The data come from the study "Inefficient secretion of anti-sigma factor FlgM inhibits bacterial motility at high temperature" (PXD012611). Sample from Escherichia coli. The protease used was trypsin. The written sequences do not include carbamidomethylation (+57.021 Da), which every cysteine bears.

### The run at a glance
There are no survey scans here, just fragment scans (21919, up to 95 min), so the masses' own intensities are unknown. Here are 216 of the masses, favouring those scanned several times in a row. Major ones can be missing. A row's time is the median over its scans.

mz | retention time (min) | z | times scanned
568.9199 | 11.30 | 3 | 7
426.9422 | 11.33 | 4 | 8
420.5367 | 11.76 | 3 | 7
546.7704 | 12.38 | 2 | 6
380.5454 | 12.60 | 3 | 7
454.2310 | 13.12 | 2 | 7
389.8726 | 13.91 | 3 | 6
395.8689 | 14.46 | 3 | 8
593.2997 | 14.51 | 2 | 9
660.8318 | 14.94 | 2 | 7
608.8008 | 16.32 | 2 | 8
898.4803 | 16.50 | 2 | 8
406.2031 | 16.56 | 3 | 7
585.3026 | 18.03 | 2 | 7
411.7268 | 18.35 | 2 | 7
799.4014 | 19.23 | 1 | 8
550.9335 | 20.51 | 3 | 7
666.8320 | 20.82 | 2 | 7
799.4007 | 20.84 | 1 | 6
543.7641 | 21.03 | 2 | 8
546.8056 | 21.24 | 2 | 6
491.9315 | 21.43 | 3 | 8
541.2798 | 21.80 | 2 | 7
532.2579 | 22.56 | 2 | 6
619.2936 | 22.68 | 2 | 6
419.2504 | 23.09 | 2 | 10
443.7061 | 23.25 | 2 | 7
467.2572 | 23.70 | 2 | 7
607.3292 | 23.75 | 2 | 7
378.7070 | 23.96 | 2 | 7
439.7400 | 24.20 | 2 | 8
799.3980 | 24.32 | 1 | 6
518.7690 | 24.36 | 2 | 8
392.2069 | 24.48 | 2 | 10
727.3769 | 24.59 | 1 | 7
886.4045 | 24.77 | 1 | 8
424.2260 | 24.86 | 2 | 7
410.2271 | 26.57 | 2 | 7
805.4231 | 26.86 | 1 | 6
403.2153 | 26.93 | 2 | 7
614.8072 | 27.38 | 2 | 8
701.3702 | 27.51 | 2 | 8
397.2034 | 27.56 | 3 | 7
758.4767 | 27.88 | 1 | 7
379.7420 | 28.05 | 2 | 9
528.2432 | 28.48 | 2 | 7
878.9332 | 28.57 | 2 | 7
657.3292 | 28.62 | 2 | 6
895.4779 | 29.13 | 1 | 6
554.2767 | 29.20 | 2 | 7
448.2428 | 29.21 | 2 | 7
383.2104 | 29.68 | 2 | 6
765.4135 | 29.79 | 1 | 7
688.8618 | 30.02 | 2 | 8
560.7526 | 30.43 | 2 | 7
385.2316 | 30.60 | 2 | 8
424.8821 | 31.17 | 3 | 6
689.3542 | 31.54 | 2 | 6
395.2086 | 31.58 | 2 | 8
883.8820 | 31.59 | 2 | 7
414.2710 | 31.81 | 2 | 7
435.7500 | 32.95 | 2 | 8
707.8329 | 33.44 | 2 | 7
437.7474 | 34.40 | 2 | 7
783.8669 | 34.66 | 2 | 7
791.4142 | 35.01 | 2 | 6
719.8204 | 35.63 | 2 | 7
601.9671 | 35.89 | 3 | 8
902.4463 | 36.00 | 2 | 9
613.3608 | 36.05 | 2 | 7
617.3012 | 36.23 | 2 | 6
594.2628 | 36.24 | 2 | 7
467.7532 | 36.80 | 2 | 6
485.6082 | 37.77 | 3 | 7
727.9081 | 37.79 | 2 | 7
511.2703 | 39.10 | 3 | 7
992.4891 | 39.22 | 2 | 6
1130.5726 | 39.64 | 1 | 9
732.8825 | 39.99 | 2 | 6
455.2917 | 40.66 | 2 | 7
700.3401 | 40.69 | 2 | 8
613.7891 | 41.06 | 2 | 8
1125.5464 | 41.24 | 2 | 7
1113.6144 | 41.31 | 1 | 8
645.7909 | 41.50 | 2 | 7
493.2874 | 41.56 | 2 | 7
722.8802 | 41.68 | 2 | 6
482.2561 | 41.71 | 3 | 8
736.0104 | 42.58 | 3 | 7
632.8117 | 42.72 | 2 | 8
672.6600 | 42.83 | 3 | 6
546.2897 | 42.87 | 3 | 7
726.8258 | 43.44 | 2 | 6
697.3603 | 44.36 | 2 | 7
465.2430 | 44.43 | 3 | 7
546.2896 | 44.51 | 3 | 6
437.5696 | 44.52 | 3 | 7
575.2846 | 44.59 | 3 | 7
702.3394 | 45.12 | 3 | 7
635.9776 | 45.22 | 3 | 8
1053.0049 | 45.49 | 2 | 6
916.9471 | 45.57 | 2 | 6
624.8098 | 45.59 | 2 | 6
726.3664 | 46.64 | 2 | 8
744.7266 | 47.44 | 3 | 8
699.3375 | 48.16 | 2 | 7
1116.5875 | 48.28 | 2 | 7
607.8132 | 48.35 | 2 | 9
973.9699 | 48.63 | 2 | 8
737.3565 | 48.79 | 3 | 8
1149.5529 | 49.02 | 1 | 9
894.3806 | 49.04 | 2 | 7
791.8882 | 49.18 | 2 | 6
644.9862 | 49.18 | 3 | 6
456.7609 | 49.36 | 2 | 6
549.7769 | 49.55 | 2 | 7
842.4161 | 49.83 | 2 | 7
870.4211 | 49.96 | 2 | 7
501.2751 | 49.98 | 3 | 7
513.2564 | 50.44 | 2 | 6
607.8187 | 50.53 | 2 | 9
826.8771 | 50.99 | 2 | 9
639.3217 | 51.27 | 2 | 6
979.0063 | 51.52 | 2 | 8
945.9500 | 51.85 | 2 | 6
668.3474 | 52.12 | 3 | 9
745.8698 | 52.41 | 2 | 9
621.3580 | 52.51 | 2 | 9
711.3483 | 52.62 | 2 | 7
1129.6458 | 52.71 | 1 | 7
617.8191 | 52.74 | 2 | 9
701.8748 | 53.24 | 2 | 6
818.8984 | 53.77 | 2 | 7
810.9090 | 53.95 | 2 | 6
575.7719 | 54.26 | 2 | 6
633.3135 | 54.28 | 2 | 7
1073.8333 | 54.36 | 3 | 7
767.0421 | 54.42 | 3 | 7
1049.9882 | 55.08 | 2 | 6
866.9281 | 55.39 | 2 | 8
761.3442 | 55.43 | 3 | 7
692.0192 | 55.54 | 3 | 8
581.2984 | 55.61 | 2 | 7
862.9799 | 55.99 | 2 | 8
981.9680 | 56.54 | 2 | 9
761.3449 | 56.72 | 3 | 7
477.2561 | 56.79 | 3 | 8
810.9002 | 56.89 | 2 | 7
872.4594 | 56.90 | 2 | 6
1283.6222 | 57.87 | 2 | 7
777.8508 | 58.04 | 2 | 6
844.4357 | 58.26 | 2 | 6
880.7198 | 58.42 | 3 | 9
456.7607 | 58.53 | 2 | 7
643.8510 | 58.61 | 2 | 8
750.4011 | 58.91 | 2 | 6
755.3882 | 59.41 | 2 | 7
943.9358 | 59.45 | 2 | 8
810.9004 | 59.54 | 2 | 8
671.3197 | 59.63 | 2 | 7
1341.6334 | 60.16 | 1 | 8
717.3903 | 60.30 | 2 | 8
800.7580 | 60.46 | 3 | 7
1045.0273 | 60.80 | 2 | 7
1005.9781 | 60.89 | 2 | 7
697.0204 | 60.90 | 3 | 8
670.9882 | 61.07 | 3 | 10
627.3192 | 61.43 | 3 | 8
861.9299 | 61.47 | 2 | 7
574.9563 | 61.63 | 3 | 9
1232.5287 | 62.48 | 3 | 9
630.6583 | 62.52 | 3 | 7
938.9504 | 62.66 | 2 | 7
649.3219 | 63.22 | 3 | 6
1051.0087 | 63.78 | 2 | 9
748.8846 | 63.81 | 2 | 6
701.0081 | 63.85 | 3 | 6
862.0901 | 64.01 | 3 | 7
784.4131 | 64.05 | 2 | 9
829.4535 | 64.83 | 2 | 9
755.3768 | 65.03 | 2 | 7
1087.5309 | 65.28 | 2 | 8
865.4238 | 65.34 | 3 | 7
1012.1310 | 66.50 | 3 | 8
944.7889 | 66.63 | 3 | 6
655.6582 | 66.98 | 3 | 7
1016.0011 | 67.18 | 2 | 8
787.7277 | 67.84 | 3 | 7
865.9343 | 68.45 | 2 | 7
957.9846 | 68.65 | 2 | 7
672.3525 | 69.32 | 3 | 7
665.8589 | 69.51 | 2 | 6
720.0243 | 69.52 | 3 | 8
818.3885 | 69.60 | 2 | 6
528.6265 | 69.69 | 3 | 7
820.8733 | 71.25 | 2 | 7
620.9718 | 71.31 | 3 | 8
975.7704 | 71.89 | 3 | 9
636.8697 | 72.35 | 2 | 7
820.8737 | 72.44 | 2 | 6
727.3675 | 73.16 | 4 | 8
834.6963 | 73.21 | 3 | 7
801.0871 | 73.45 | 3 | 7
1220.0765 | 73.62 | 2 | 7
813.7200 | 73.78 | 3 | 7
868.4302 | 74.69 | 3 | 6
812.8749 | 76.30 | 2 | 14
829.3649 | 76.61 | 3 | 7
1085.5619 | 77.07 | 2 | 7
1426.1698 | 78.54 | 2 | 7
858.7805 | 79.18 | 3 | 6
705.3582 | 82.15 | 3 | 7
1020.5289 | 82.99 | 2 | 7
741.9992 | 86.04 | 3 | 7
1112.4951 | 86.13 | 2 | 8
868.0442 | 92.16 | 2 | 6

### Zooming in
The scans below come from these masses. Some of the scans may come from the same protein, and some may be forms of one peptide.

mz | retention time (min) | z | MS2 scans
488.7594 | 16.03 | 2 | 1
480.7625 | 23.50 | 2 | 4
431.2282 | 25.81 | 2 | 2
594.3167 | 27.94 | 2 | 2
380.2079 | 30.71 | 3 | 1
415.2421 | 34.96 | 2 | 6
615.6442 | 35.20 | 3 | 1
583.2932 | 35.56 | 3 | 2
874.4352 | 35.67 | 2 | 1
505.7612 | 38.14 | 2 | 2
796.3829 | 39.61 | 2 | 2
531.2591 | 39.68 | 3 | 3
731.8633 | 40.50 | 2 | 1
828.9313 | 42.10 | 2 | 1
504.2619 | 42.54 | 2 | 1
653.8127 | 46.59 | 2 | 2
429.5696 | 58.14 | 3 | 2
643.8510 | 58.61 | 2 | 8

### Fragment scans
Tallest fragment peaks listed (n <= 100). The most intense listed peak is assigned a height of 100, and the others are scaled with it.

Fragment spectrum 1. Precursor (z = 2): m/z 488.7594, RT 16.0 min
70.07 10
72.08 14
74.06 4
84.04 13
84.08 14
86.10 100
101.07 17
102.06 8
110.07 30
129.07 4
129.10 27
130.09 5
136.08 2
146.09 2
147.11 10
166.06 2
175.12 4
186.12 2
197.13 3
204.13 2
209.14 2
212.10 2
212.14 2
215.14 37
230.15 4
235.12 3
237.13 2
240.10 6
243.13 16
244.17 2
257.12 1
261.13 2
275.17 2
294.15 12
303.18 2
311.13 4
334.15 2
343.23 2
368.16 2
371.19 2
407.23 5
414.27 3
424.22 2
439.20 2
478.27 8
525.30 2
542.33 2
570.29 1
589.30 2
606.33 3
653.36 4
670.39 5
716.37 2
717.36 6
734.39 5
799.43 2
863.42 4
Fragment assignments: y1 +K = 147.11, y2 +M[Oxidation] = 294.15, y3 +L = 407.23, y4 +A = 478.27, y5 +Q = 606.33, y6 +Q = 734.39, y7 +E = 863.42, b2 +LE = 243.13, b3 +Q = 371.19, b5 +QA = 570.29, y1-H2O = 129.10, y1-NH3 = 130.09, y2-CH4SO = 230.15, y3-CH4SO = 343.23, y4-CH4SO = 414.27, y5-CH4SO = 542.33, y5-NH3 = 589.30, y6-CH4SO = 670.39, y6-NH3 = 717.36, y7-CH4SO = 799.43, a2 = 215.14, internal-QQ = 257.12, internal-LM[Oxidation] = 261.13, imm. E-H2O = 84.04, imm. K-NH3 = 84.08, imm. L/I = 86.10, imm. Q = 101.07, imm. E = 102.06
Ranking:
  LEQQALM[Oxidation]K - 99%

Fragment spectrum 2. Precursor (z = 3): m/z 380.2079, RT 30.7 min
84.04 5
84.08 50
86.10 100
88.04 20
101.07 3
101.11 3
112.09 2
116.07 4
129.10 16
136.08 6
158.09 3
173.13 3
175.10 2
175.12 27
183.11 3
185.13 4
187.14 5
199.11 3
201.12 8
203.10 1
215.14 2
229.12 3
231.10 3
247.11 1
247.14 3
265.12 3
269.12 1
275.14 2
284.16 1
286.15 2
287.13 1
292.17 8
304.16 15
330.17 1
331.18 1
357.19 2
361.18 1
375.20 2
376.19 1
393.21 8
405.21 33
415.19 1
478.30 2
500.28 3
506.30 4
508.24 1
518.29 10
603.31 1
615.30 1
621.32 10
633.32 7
Fragment assignments: y1 +R = 175.12, y2 +E = 304.16, y3 +T = 405.21, y4 +L = 518.29, y5 +D = 633.32, b2 +KY = 292.17, b3 +T = 393.21, b4 +I = 506.30, b5 +D = 621.32, y1-NH3 = 158.09, y2-H2O = 286.15, y2-NH3 = 287.13, y4-H2O = 500.28, y5-H2O = 615.30, b2-NH3 = 275.14, b3-H2O = 375.20, b3-NH3 = 376.19, b5-H2O = 603.31, a1 = 101.11, a4 = 478.30, internal-TI-CO = 187.14, internal-ID-CO = 201.12, internal-TE-CO = 203.10, internal-TI = 215.14, internal-ID = 229.12, internal-TE = 231.10, internal-YT-H2O = 247.11, internal-YT = 265.12, internal-TID = 330.17, imm. E-H2O = 84.04, imm. K-NH3 = 84.08, imm. L/I = 86.10, imm. D = 88.04, imm. R-NH3 = 112.09, imm. Y = 136.08
Ranking:
  KYTIDLTER - 99%

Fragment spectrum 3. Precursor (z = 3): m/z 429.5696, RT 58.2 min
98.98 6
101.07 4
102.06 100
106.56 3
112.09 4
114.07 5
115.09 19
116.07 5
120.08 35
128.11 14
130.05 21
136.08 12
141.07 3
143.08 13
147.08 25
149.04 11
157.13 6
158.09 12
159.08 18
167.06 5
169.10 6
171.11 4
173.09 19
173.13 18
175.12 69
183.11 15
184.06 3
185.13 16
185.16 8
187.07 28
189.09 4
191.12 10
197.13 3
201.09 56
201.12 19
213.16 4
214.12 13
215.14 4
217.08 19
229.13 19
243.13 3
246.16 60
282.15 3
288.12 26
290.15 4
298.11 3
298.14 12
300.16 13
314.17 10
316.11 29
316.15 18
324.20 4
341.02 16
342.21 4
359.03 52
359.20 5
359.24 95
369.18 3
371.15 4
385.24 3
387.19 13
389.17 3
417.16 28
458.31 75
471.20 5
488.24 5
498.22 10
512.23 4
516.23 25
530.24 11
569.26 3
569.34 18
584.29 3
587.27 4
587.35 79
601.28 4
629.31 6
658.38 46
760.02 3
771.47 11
Fragment assignments: y1 +R = 175.12, y2 +A = 246.16, y3 +L = 359.24, y4 +V = 458.31, y5 +E = 587.35, y6 +A = 658.38, y7 +I = 771.47, b2 +VT = 201.12, b3 +D = 316.15, b4 +A = 387.19, b5 +E = 516.23, b6 +I = 629.31, y1-NH3 = 158.09, y2-NH3 = 229.13, y5-H2O = 569.34, b2-H2O = 183.11, b3-H2O = 298.14, b4-H2O = 369.18, b5-H2O = 498.22, a2 = 173.13, a4 = 359.20, internal-IA-CO = 157.13, internal-DA-CO = 159.08, internal-AE-CO = 173.09, internal-IA = 185.13, internal-VL-CO = 185.16, internal-DA = 187.07, internal-TD-CO = 189.09, internal-AE = 201.09, internal-VL = 213.16, internal-EI-CO = 215.14, internal-TD = 217.08, internal-EI = 243.13, internal-AEV-H2O = 282.15, internal-TDA = 288.12, internal-AEV = 300.16, internal-AEI = 314.17, internal-DAE = 316.11, internal-TDAE = 417.16, imm. E = 102.06, imm. R-NH3 = 112.09
Ranking:
  VTDAEIAEVLAR - 99%

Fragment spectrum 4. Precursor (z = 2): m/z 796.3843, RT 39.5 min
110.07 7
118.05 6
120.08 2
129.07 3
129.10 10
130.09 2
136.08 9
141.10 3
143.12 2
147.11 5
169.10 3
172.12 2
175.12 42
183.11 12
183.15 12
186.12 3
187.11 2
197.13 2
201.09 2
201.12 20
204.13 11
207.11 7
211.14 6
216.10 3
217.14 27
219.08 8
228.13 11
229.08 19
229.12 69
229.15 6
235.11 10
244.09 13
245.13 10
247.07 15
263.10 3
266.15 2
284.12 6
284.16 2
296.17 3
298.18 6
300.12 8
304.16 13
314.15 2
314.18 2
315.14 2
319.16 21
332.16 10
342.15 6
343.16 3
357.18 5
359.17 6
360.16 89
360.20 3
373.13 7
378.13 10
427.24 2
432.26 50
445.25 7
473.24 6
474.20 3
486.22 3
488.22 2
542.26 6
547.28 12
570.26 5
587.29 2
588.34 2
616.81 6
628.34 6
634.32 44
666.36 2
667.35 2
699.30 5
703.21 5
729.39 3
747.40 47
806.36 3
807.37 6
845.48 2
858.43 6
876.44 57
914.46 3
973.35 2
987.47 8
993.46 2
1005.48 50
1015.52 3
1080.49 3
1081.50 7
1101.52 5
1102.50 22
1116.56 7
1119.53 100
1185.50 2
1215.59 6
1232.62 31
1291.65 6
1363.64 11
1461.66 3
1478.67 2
Fragment assignments: y1 +R = 175.12, y2 +E = 304.16, y3 +K = 432.26, y4 +D = 547.28, y5 +S = 634.32, y6 +L = 747.40, y7 +E = 876.44, y8 +E = 1005.48, y9 +N = 1119.53, y10 +L = 1232.62, y10++ = 616.81, y11 +M = 1363.64, y12 +D = 1478.67, b2 +LD = 229.12, b3 +M = 360.16, b4 +L = 473.24, b5 +N = 587.29, y6-H2O = 729.39, y7-H2O = 858.43, y8-H2O = 987.47, y9-H2O = 1101.52, y9-NH3 = 1102.50, y10-NH3 = 1215.59, y12-NH3 = 1461.66, b3-H2O = 342.15, b5-NH3 = 570.26, b6-NH3 = 699.30, a2 = 201.12, a3 = 332.16, a4 = 445.25, internal-NE-CO = 216.10, internal-ML-CO = 217.14, internal-DM-CO = 219.08, internal-LN = 228.13, internal-NE = 244.09, internal-ML = 245.13, internal-DM = 247.07, internal-LNE = 357.18, internal-MLN = 359.17, internal-NEE = 373.13, internal-DMLN = 474.20, internal-LNEE = 486.22
Ranking:
  LDMLNEELSDKER - 99%
Probable second peptide in the scan: DFDVTTNATPEQVR, charge 2, m/z 796.88; its peaks: b2 = 263.10, b3 = 378.13, y5 = 628.34, y9 = 1015.52, y10 = 1116.56

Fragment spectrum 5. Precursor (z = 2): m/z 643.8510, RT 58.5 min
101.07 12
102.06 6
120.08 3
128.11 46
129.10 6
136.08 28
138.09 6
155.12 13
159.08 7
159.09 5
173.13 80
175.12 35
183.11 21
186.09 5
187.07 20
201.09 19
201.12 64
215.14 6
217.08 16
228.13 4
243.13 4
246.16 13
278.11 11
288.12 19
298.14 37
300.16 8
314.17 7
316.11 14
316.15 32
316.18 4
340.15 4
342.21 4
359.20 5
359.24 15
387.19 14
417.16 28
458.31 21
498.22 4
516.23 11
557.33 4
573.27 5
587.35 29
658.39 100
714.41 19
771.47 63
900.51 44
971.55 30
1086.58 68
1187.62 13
The same neutral mass as scan 3, in a different charge state and at about the same time. Shared peaks include scan 3's b5, y1, y2, y3, y4, y5, y6 and y7.
Fragment assignments: y1 +R = 175.12, y2 +A = 246.16, y3 +L = 359.24, y4 +V = 458.31, y5 +E = 587.35, y6 +A = 658.39, y7 +I = 771.47, y8 +E = 900.51, y9 +A = 971.55, y10 +D = 1086.58, y11 +T = 1187.62, b2 +VT = 201.12, b3 +D = 316.15, b4 +A = 387.19, b5 +E = 516.23, y3-NH3 = 342.21, b2-H2O = 183.11, b3-H2O = 298.14, b5-H2O = 498.22, a2 = 173.13, a4 = 359.20, internal-DA-CO = 159.08, internal-DA = 187.07, internal-AE = 201.09, internal-EI-CO = 215.14, internal-TD = 217.08, internal-EI = 243.13, internal-TDA = 288.12, internal-AEV = 300.16, internal-AEI = 314.17, internal-DAE = 316.11, internal-TDAE = 417.16, imm. E = 102.06
Ranking:
  VTDAEIAEVLAR - 99%

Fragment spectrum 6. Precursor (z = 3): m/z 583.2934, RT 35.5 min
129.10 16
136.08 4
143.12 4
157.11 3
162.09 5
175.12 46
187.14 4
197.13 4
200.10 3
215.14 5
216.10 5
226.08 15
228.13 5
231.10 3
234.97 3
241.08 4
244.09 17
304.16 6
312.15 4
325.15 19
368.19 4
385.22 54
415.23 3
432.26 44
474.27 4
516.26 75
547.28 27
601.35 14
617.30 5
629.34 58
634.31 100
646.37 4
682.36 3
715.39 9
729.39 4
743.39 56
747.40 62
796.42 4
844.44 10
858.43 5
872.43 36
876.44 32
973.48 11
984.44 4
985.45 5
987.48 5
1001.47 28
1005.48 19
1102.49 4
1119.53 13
Relative to scan 4, this peptide measures about 156.10 Da heavier. Shared peaks include scan 4's y2, y3, y4, y5, y6, y7, y8 and y9. Moved by the same mass: that scan's b2 to 385.22 (b3 here), b3 to 516.26 (b4 here), b4 to 629.34 (b5 here), b5 to 743.39 (b6 here).
Fragment assignments: y1 +R = 175.12, y2 +E = 304.16, y3 +K = 432.26, y4 +D = 547.28, y5 +S = 634.31, y6 +L = 747.40, y7 +E = 876.44, y8 +E = 1005.48, y9 +N = 1119.53, b3 +RLD = 385.22, b4 +M = 516.26, b5 +L = 629.34, b6 +N = 743.39, b7 +E = 872.43, b8 +E = 1001.47, y1-H2O = 157.11, y3-NH3 = 415.23, y6-H2O = 729.39, y7-H2O = 858.43, y8-H2O = 987.48, b3-NH3 = 368.19, b8-NH3 = 984.44, a5 = 601.35, a6 = 715.39, a7 = 844.44, a8 = 973.48, internal-NE-CO = 216.10, internal-NE-H2O = 226.08, internal-LN = 228.13, internal-NE = 244.09
Ranking:
  RLDMLNEELSDKER - 99%

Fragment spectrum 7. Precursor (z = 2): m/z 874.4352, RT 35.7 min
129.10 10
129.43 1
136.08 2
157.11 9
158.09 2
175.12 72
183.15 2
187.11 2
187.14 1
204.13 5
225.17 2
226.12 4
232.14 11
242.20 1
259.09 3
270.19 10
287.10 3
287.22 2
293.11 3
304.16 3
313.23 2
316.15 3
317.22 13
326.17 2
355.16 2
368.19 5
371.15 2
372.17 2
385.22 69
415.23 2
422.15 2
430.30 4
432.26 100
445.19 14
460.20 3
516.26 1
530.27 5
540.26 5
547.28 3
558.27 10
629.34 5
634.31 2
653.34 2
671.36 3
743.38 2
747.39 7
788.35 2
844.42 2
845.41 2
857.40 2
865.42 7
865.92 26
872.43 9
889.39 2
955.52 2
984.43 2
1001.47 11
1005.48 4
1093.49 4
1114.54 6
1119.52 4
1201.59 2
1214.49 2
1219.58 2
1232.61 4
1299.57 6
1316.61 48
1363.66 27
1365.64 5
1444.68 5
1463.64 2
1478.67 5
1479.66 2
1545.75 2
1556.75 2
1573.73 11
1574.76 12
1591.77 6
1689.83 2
Same neutral mass as scan 6, in a different charge state and at about the same time. The peaks in common include that scan's y1, y2, y3, y4, y5, y6, y8 and y9.
Fragment assignments: y1 +R = 175.12, y2 +E = 304.16, y3 +K = 432.26, y4 +D = 547.28, y5 +S = 634.31, y6 +L = 747.39, y8 +EE = 1005.48, y9 +N = 1119.52, y10 +L = 1232.61, y11 +M = 1363.66, y12 +D = 1478.67, y13 +L = 1591.77, b2 +RL = 270.19, b3 +D = 385.22, b4 +M = 516.26, b5 +L = 629.34, b6 +N = 743.38, b7 +E = 872.43, b8 +E = 1001.47, b9 +L = 1114.54, b10 +S = 1201.59, b11 +D = 1316.61, b12 +K = 1444.68, b13 +E = 1573.73, y1-H2O = 157.11, y1-NH3 = 158.09, y3-NH3 = 415.23, y13-NH3 = 1574.76, b3-NH3 = 368.19, b8-NH3 = 984.43, b11-NH3 = 1299.57, b13-NH3 = 1556.75, a2 = 242.20, a13 = 1545.75, prec-H2O++ = 865.42, prec-NH3++ = 865.92, internal-EE = 259.09, internal-LSD = 316.15, internal-EEL = 372.17, internal-ELSD = 445.19, internal-SDKE = 460.20
Ranking:
  RLDMLNEELSDKER - 99%

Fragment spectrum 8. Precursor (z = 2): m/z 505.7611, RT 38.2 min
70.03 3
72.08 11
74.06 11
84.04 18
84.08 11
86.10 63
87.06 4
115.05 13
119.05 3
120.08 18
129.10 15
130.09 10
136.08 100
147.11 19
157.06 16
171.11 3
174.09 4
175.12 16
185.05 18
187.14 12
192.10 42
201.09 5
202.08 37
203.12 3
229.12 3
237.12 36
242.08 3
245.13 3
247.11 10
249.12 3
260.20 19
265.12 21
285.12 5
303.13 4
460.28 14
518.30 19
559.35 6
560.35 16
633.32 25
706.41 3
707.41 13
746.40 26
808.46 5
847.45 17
Compared with scan 2, this peptide measures about 128.09 Da lighter. Shared peaks include that scan's y1 and y5. Shifted by that mass: scan 2's b3 to 265.12 (b2 here).
Fragment assignments: y1 +R = 175.12, y5 = 633.32, y6 +I = 746.40, y7 +T = 847.45, b2 +YT = 265.12, b2-H2O = 247.11, a2 = 237.12, internal-ID = 229.12, imm. T = 74.06, imm. E-H2O = 84.04, imm. L/I = 86.10, imm. Y = 136.08
Ranking:
  YTIDLTER - 99%
Probable second peptide in the scan: SNTFVAELK, charge 2, m/z 504.77; its peaks: y1 = 147.11, b2 = 202.08, y2 = 260.20, b3 = 303.13, y4 = 460.28, y5 = 559.35, y6 = 706.41

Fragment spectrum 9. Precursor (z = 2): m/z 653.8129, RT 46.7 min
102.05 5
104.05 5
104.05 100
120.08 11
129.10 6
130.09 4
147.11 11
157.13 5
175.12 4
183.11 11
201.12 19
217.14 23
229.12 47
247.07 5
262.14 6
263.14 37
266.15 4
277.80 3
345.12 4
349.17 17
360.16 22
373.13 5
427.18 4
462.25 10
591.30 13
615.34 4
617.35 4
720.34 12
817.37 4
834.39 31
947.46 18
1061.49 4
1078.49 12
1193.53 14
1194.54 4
Against scan 4, this peptide measures about 285.14 Da lighter. Recurring here: that scan's b2 and b3. Moved by the same mass: that scan's y3 to 147.11 (y1 here), y4 to 262.14 (y2 here), y5 to 349.17 (y3 here), y6 to 462.25 (y4 here), y7 to 591.30 (y5 here).
Fragment assignments: y1 +K = 147.11, y2 +D = 262.14, y3 +S = 349.17, y4 +L = 462.25, y5 +E = 591.30, y6 +E = 720.34, y7 +N = 834.39, y8 +L = 947.46, y9 +M = 1078.49, y10 +D = 1193.53, b2 +LD = 229.12, b3 +M = 360.16, y1-H2O = 129.10, y1-NH3 = 130.09, y7-NH3 = 817.37, y9-NH3 = 1061.49, a2 = 201.12, internal-DM = 247.07, internal-NEE = 373.13, imm. E = 102.05, imm. M = 104.05
Ranking:
  LDMLNEELSDK - 99%

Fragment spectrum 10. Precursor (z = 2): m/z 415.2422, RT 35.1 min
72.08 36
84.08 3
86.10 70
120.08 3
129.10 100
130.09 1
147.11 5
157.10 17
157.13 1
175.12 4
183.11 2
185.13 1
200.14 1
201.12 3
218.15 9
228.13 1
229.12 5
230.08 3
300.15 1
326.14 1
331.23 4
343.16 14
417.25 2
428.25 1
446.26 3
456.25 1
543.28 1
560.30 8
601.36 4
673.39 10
Fragment assignments: y1 +K = 147.11, y2 +A = 218.15, y3 +L = 331.23, y4 +D = 446.26, y5 +N = 560.30, y6 +L = 673.39, b2 +GV = 157.10, y1-NH3 = 130.09, y2-H2O = 200.14, y2-NH3 = 201.12, y4-H2O = 428.25, y5-NH3 = 543.28, a2 = 129.10, internal-LA-CO = 157.13, internal-LA = 185.13, internal-LN = 228.13, internal-DL = 229.12, internal-ND = 230.08, internal-DLA = 300.15, internal-LND = 343.16, internal-LNDL = 456.25, imm. V = 72.08, imm. K-NH3 = 84.08, imm. L/I = 86.10
Ranking:
  GVLNDLAK - 95%

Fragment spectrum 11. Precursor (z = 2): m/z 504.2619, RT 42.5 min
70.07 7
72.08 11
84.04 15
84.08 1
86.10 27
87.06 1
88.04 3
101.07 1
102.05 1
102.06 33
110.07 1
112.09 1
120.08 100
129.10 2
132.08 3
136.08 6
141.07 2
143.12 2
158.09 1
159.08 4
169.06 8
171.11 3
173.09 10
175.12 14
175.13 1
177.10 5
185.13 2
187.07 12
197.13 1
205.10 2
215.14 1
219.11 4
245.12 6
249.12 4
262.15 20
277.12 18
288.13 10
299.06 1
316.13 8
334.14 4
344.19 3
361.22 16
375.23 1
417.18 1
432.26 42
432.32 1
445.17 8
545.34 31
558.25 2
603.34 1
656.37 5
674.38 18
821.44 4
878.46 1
Fragment assignments: y1 +R = 175.12, y2 +S = 262.15, y3 +V = 361.22, y4 +A = 432.26, y5 +L = 545.34, y6 +E = 674.38, b2 +EG = 187.07, b3 +F = 334.14, y1-NH3 = 158.09, y2-NH3 = 245.12, y3-NH3 = 344.19, y6-H2O = 656.37, b2-H2O = 169.06, b3-H2O = 316.13, b4-H2O = 445.17, b5-H2O = 558.25, a1 = 102.06, a2 = 159.08, internal-AV-CO = 143.12, internal-AV = 171.11, internal-GF-CO = 177.10, internal-LA = 185.13, internal-GF = 205.10, internal-FE-CO = 249.12, internal-FE = 277.12, imm. V = 72.08, imm. E-H2O = 84.04, imm. L/I = 86.10, imm. R-NH3 = 112.09, imm. F = 120.08
Ranking:
  EGFELAVSR - 90%

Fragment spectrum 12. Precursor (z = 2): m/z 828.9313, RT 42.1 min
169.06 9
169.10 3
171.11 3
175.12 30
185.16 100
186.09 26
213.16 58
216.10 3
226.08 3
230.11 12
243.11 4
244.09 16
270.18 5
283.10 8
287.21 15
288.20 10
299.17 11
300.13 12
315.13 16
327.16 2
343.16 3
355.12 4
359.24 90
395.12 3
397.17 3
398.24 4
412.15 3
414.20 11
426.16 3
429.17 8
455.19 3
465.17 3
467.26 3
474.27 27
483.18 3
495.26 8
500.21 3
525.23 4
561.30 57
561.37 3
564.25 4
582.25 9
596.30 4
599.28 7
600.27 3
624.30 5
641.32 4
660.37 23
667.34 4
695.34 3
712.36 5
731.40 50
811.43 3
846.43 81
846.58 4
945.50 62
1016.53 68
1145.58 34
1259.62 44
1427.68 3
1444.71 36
Fragment assignments: y1 +R = 175.12, y2 +I = 288.20, y3 +A = 359.24, y4 +N[Deamidated] = 474.27, y5 +S = 561.30, y6 +V = 660.37, y7 +A = 731.40, y8 +D = 846.43, y9 +V = 945.50, y10 +A = 1016.53, y11 +E = 1145.58, y12 +N = 1259.62, y14 +GQ = 1444.71, b2 +VI = 213.16, b3 +G = 270.18, b4 +Q = 398.24, b6 +NE = 641.32, b7 +A = 712.36, b8 +V = 811.43, y14-NH3 = 1427.68, b5-NH3 = 495.26, b6-NH3 = 624.30, b7-NH3 = 695.34, a2 = 185.16, internal-IG = 171.11, internal-GQ = 186.09, internal-NE-CO = 216.10, internal-NE-H2O = 226.08, internal-QN = 243.11, internal-NE = 244.09, internal-IGQ = 299.17, internal-GQN = 300.13, internal-NEA = 315.13, internal-NEAV = 414.20, internal-GQNE = 429.17
Ranking:
  VIGQNEAVDAVSN[Deamidated]AIR - 99%

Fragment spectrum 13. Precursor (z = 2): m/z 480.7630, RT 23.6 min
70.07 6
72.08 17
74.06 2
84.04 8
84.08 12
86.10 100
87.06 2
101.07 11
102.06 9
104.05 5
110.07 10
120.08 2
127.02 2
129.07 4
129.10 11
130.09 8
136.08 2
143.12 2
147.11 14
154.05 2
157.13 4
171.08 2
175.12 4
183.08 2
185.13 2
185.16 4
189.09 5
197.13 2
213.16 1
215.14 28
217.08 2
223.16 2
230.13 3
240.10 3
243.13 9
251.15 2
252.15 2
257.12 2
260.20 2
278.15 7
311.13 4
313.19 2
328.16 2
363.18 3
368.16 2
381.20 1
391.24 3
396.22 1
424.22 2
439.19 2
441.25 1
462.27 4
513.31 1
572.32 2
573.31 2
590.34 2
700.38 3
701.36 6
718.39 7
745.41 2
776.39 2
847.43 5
Relative to scan 1, the neutral mass is about 15.99 Da lighter. Recurring here: scan 1's b2 and y1. Moved by the same mass: that scan's y2 to 278.15, y3 to 391.24, y4 to 462.27, y5 to 590.34, y6 to 718.39.
Fragment assignments: y1 +K = 147.11, y2 +M = 278.15, y3 +L = 391.24, y4 +A = 462.27, y5 +Q = 590.34, y6 +Q = 718.39, y7 +E = 847.43, y7++ = 424.22, b2 +LE = 243.13, y1-H2O = 129.10, y1-NH3 = 130.09, y5-NH3 = 573.31, y6-NH3 = 701.36, a2 = 215.14, internal-AL-CO = 157.13, internal-AL = 185.13, internal-QQ = 257.12, internal-QAL = 313.19, internal-QQA = 328.16, internal-QQAL = 441.25, imm. E-H2O = 84.04, imm. K-NH3 = 84.08, imm. L/I = 86.10, imm. Q = 101.07, imm. E = 102.06, imm. M = 104.05
Ranking:
  LEQQALMK - 99%

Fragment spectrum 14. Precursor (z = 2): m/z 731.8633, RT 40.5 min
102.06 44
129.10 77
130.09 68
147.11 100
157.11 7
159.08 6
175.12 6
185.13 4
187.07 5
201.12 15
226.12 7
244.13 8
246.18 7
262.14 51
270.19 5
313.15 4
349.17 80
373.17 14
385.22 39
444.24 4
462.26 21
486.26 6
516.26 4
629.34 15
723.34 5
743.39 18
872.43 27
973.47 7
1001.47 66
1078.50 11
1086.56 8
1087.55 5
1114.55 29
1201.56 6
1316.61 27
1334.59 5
Compared with scan 9, the neutral mass is about 156.10 Da heavier. Shared peaks include that scan's y1, y2, y3, y4 and y9. Shifted by that mass: scan 9's b2 to 385.22 (b3 here), b3 to 516.26 (b4 here).
Fragment assignments: y1 +K = 147.11, y2 +D = 262.14, y3 +S = 349.17, y4 +L = 462.26, y9 = 1078.50, b2 +RL = 270.19, b3 +D = 385.22, b4 +M = 516.26, b5 +L = 629.34, b6 +N = 743.39, b7 +E = 872.43, b8 +E = 1001.47, b9 +L = 1114.55, b11 +SD = 1316.61, y1-H2O = 129.10, y1-NH3 = 130.09, y2-H2O = 244.13, y4-H2O = 444.24, a8 = 973.47, a9 = 1086.56, prec-NH3++ = 723.34, internal-LS = 201.12, imm. E = 102.06
Ranking:
  RLDMLNEELSDK - 99%

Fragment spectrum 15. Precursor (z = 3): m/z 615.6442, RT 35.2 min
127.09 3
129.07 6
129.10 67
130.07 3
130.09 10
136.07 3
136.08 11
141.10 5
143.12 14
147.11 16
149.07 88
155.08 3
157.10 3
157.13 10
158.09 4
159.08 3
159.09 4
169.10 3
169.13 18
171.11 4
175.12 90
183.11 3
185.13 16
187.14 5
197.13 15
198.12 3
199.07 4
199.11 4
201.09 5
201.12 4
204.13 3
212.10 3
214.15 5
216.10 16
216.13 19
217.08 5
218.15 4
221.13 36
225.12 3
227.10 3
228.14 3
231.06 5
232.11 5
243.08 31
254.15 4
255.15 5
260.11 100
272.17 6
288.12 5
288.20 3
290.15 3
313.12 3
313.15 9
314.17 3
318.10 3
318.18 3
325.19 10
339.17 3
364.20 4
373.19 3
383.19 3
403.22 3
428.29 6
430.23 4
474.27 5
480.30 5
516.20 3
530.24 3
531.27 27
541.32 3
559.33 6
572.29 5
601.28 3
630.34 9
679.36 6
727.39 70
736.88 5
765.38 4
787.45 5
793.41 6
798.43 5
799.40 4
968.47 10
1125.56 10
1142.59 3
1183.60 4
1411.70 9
Fragment assignments: y1 +R = 175.12, y2 +D = 290.15, y4 +RL = 559.33, y6 +LD = 787.45, y9 +PEE = 1142.59, y11++ +SK = 679.36, y12++ +D = 736.88, y13++ +I = 793.41, b2 +MQ = 260.11, b3 +I = 373.19, y1-NH3 = 158.09, y4-H2O = 541.32, y9-NH3 = 1125.56, b2-NH3 = 243.08, a2 = 232.11
Ranking:
  MQIDSKPEELDRLDR - 99%

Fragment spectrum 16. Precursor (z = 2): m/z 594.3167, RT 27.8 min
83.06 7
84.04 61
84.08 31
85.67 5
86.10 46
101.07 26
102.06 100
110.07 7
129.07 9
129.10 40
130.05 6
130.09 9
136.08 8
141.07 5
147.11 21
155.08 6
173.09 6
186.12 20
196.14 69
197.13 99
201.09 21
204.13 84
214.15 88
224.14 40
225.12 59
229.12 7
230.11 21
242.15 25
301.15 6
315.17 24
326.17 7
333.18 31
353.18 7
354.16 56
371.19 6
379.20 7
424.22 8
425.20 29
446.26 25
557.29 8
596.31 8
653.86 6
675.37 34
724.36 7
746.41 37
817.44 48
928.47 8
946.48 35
Fragment assignments: y1 +K = 147.11, y2 +G = 204.13, y3 +E = 333.18, y4 +L = 446.26, y6 +TQ = 675.37, y7 +A = 746.41, y8 +A = 817.44, y9 +E = 946.48, b2 +QL = 242.15, b3 +E = 371.19, y1-H2O = 129.10, y1-NH3 = 130.09, y2-H2O = 186.12, y3-H2O = 315.17, y5-NH3 = 557.29, y9-H2O = 928.47, b2-H2O = 224.14, b2-NH3 = 225.12, b3-H2O = 353.18, b3-NH3 = 354.16, b4-H2O = 424.22, b4-NH3 = 425.20, b6-H2O = 596.31, b7-H2O = 724.36, a1 = 101.07, a2 = 214.15, internal-AT-H2O = 155.08, internal-AT = 173.09, internal-EA = 201.09, internal-TQ = 230.11, internal-ATQ = 301.15, imm. E-H2O = 84.04, imm. K-NH3 = 84.08, imm. L/I = 86.10, imm. E = 102.06
Ranking:
  QLEAATQLEGK - 99%

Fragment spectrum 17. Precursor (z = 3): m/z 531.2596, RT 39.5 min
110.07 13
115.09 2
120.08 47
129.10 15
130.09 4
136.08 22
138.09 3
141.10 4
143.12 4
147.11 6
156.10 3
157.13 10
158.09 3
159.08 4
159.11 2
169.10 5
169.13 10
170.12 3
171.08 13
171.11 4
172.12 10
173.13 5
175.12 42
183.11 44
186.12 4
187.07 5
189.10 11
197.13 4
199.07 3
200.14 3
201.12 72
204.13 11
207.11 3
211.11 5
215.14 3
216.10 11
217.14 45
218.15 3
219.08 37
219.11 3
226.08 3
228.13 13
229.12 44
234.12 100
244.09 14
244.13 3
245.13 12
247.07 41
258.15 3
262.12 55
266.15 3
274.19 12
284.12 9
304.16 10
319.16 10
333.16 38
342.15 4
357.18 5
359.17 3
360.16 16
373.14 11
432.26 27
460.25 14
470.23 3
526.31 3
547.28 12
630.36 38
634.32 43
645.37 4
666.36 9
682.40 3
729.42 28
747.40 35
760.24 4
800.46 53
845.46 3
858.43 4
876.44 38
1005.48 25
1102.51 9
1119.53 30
Same neutral mass as scan 4, in a different charge state and at about the same time. The peaks in common include that scan's y2, y3, y4, y5, y6, y7, y8 and y9.
Fragment assignments: y1 +R = 175.12, y2 +E = 304.16, y3 +K = 432.26, y4 +D = 547.28, y5 +S = 634.32, y6 +L = 747.40, y7 +E = 876.44, y8 +E = 1005.48, y9 +N = 1119.53, b2 +LD = 229.12, b3 +M = 360.16, y1-NH3 = 158.09, y7-H2O = 858.43, b2-H2O = 211.11, b3-H2O = 342.15, a2 = 201.12, internal-LNE = 357.18, internal-MLN = 359.17, internal-NEE = 373.14
Ranking:
  LDMLNEELSDKER - 99%

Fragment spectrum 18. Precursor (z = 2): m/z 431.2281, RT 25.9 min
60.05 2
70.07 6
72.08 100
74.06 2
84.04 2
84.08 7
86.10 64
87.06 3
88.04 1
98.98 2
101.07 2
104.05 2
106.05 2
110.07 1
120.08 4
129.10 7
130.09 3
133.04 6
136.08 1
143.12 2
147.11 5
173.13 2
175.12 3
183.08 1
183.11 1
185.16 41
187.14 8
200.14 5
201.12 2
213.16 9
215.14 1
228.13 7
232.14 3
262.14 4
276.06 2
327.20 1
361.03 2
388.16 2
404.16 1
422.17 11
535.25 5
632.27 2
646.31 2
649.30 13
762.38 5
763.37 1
Fragment assignments: y1 +K = 147.11, y2 +D = 262.14, y3 +C = 422.17, y4 +L = 535.25, y5 +N = 649.30, y6 +L = 762.38, b2 +VL = 213.16, b3 +N = 327.20, y1-H2O = 129.10, y1-NH3 = 130.09, y3-H2O = 404.16, y5-NH3 = 632.27, a2 = 185.16, internal-LN-CO = 200.14, internal-LN = 228.13, internal-CD = 276.06, internal-NLC = 388.16, imm. V = 72.08, imm. K-NH3 = 84.08, imm. L/I = 86.10, imm. N = 87.06, imm. D = 88.04, imm. C(cam) = 133.04
Ranking:
  VLNLCDK - 99%

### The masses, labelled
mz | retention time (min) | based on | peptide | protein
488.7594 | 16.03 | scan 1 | LEQQALM[Oxidation]K | clpB
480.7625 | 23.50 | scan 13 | LEQQALMK | clpB
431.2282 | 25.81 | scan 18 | VLNLCDK | clpB
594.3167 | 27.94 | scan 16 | QLEAATQLEGK | clpB
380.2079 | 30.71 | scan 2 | KYTIDLTER | clpB
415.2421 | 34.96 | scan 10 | GVLNDLAK | clpB (or a close relative)
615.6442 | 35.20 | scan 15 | MQIDSKPEELDRLDR | clpB
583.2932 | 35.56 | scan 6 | RLDMLNEELSDKER | clpB
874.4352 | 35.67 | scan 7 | RLDMLNEELSDKER | clpB
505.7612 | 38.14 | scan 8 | YTIDLTER | clpB
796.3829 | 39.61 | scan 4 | LDMLNEELSDKER | clpB
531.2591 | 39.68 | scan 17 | LDMLNEELSDKER | clpB
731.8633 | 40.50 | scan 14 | RLDMLNEELSDK | clpB
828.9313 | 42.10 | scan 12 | VIGQNEAVDAVSN[Deamidated]AIR | clpB
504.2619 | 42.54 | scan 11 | EGFELAVSR | -
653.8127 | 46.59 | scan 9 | LDMLNEELSDK | clpB
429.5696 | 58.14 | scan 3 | VTDAEIAEVLAR | clpB
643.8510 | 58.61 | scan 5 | VTDAEIAEVLAR | clpB

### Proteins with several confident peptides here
- Scans 1, 2, 3, 4, 5, 6, 7, 8, 9, 10, 12, 13, 14, 15, 16, 17 and 18: 13 peptides of Chaperone protein ClpB (clpB, P63285). These scans cover residues 90-96, 163-171, 261-268, 403-417, 424-431, 440-453, 512-522, 531-542 and 570-585 of its 857 residues. 1 of the peptides could also come from a close relative.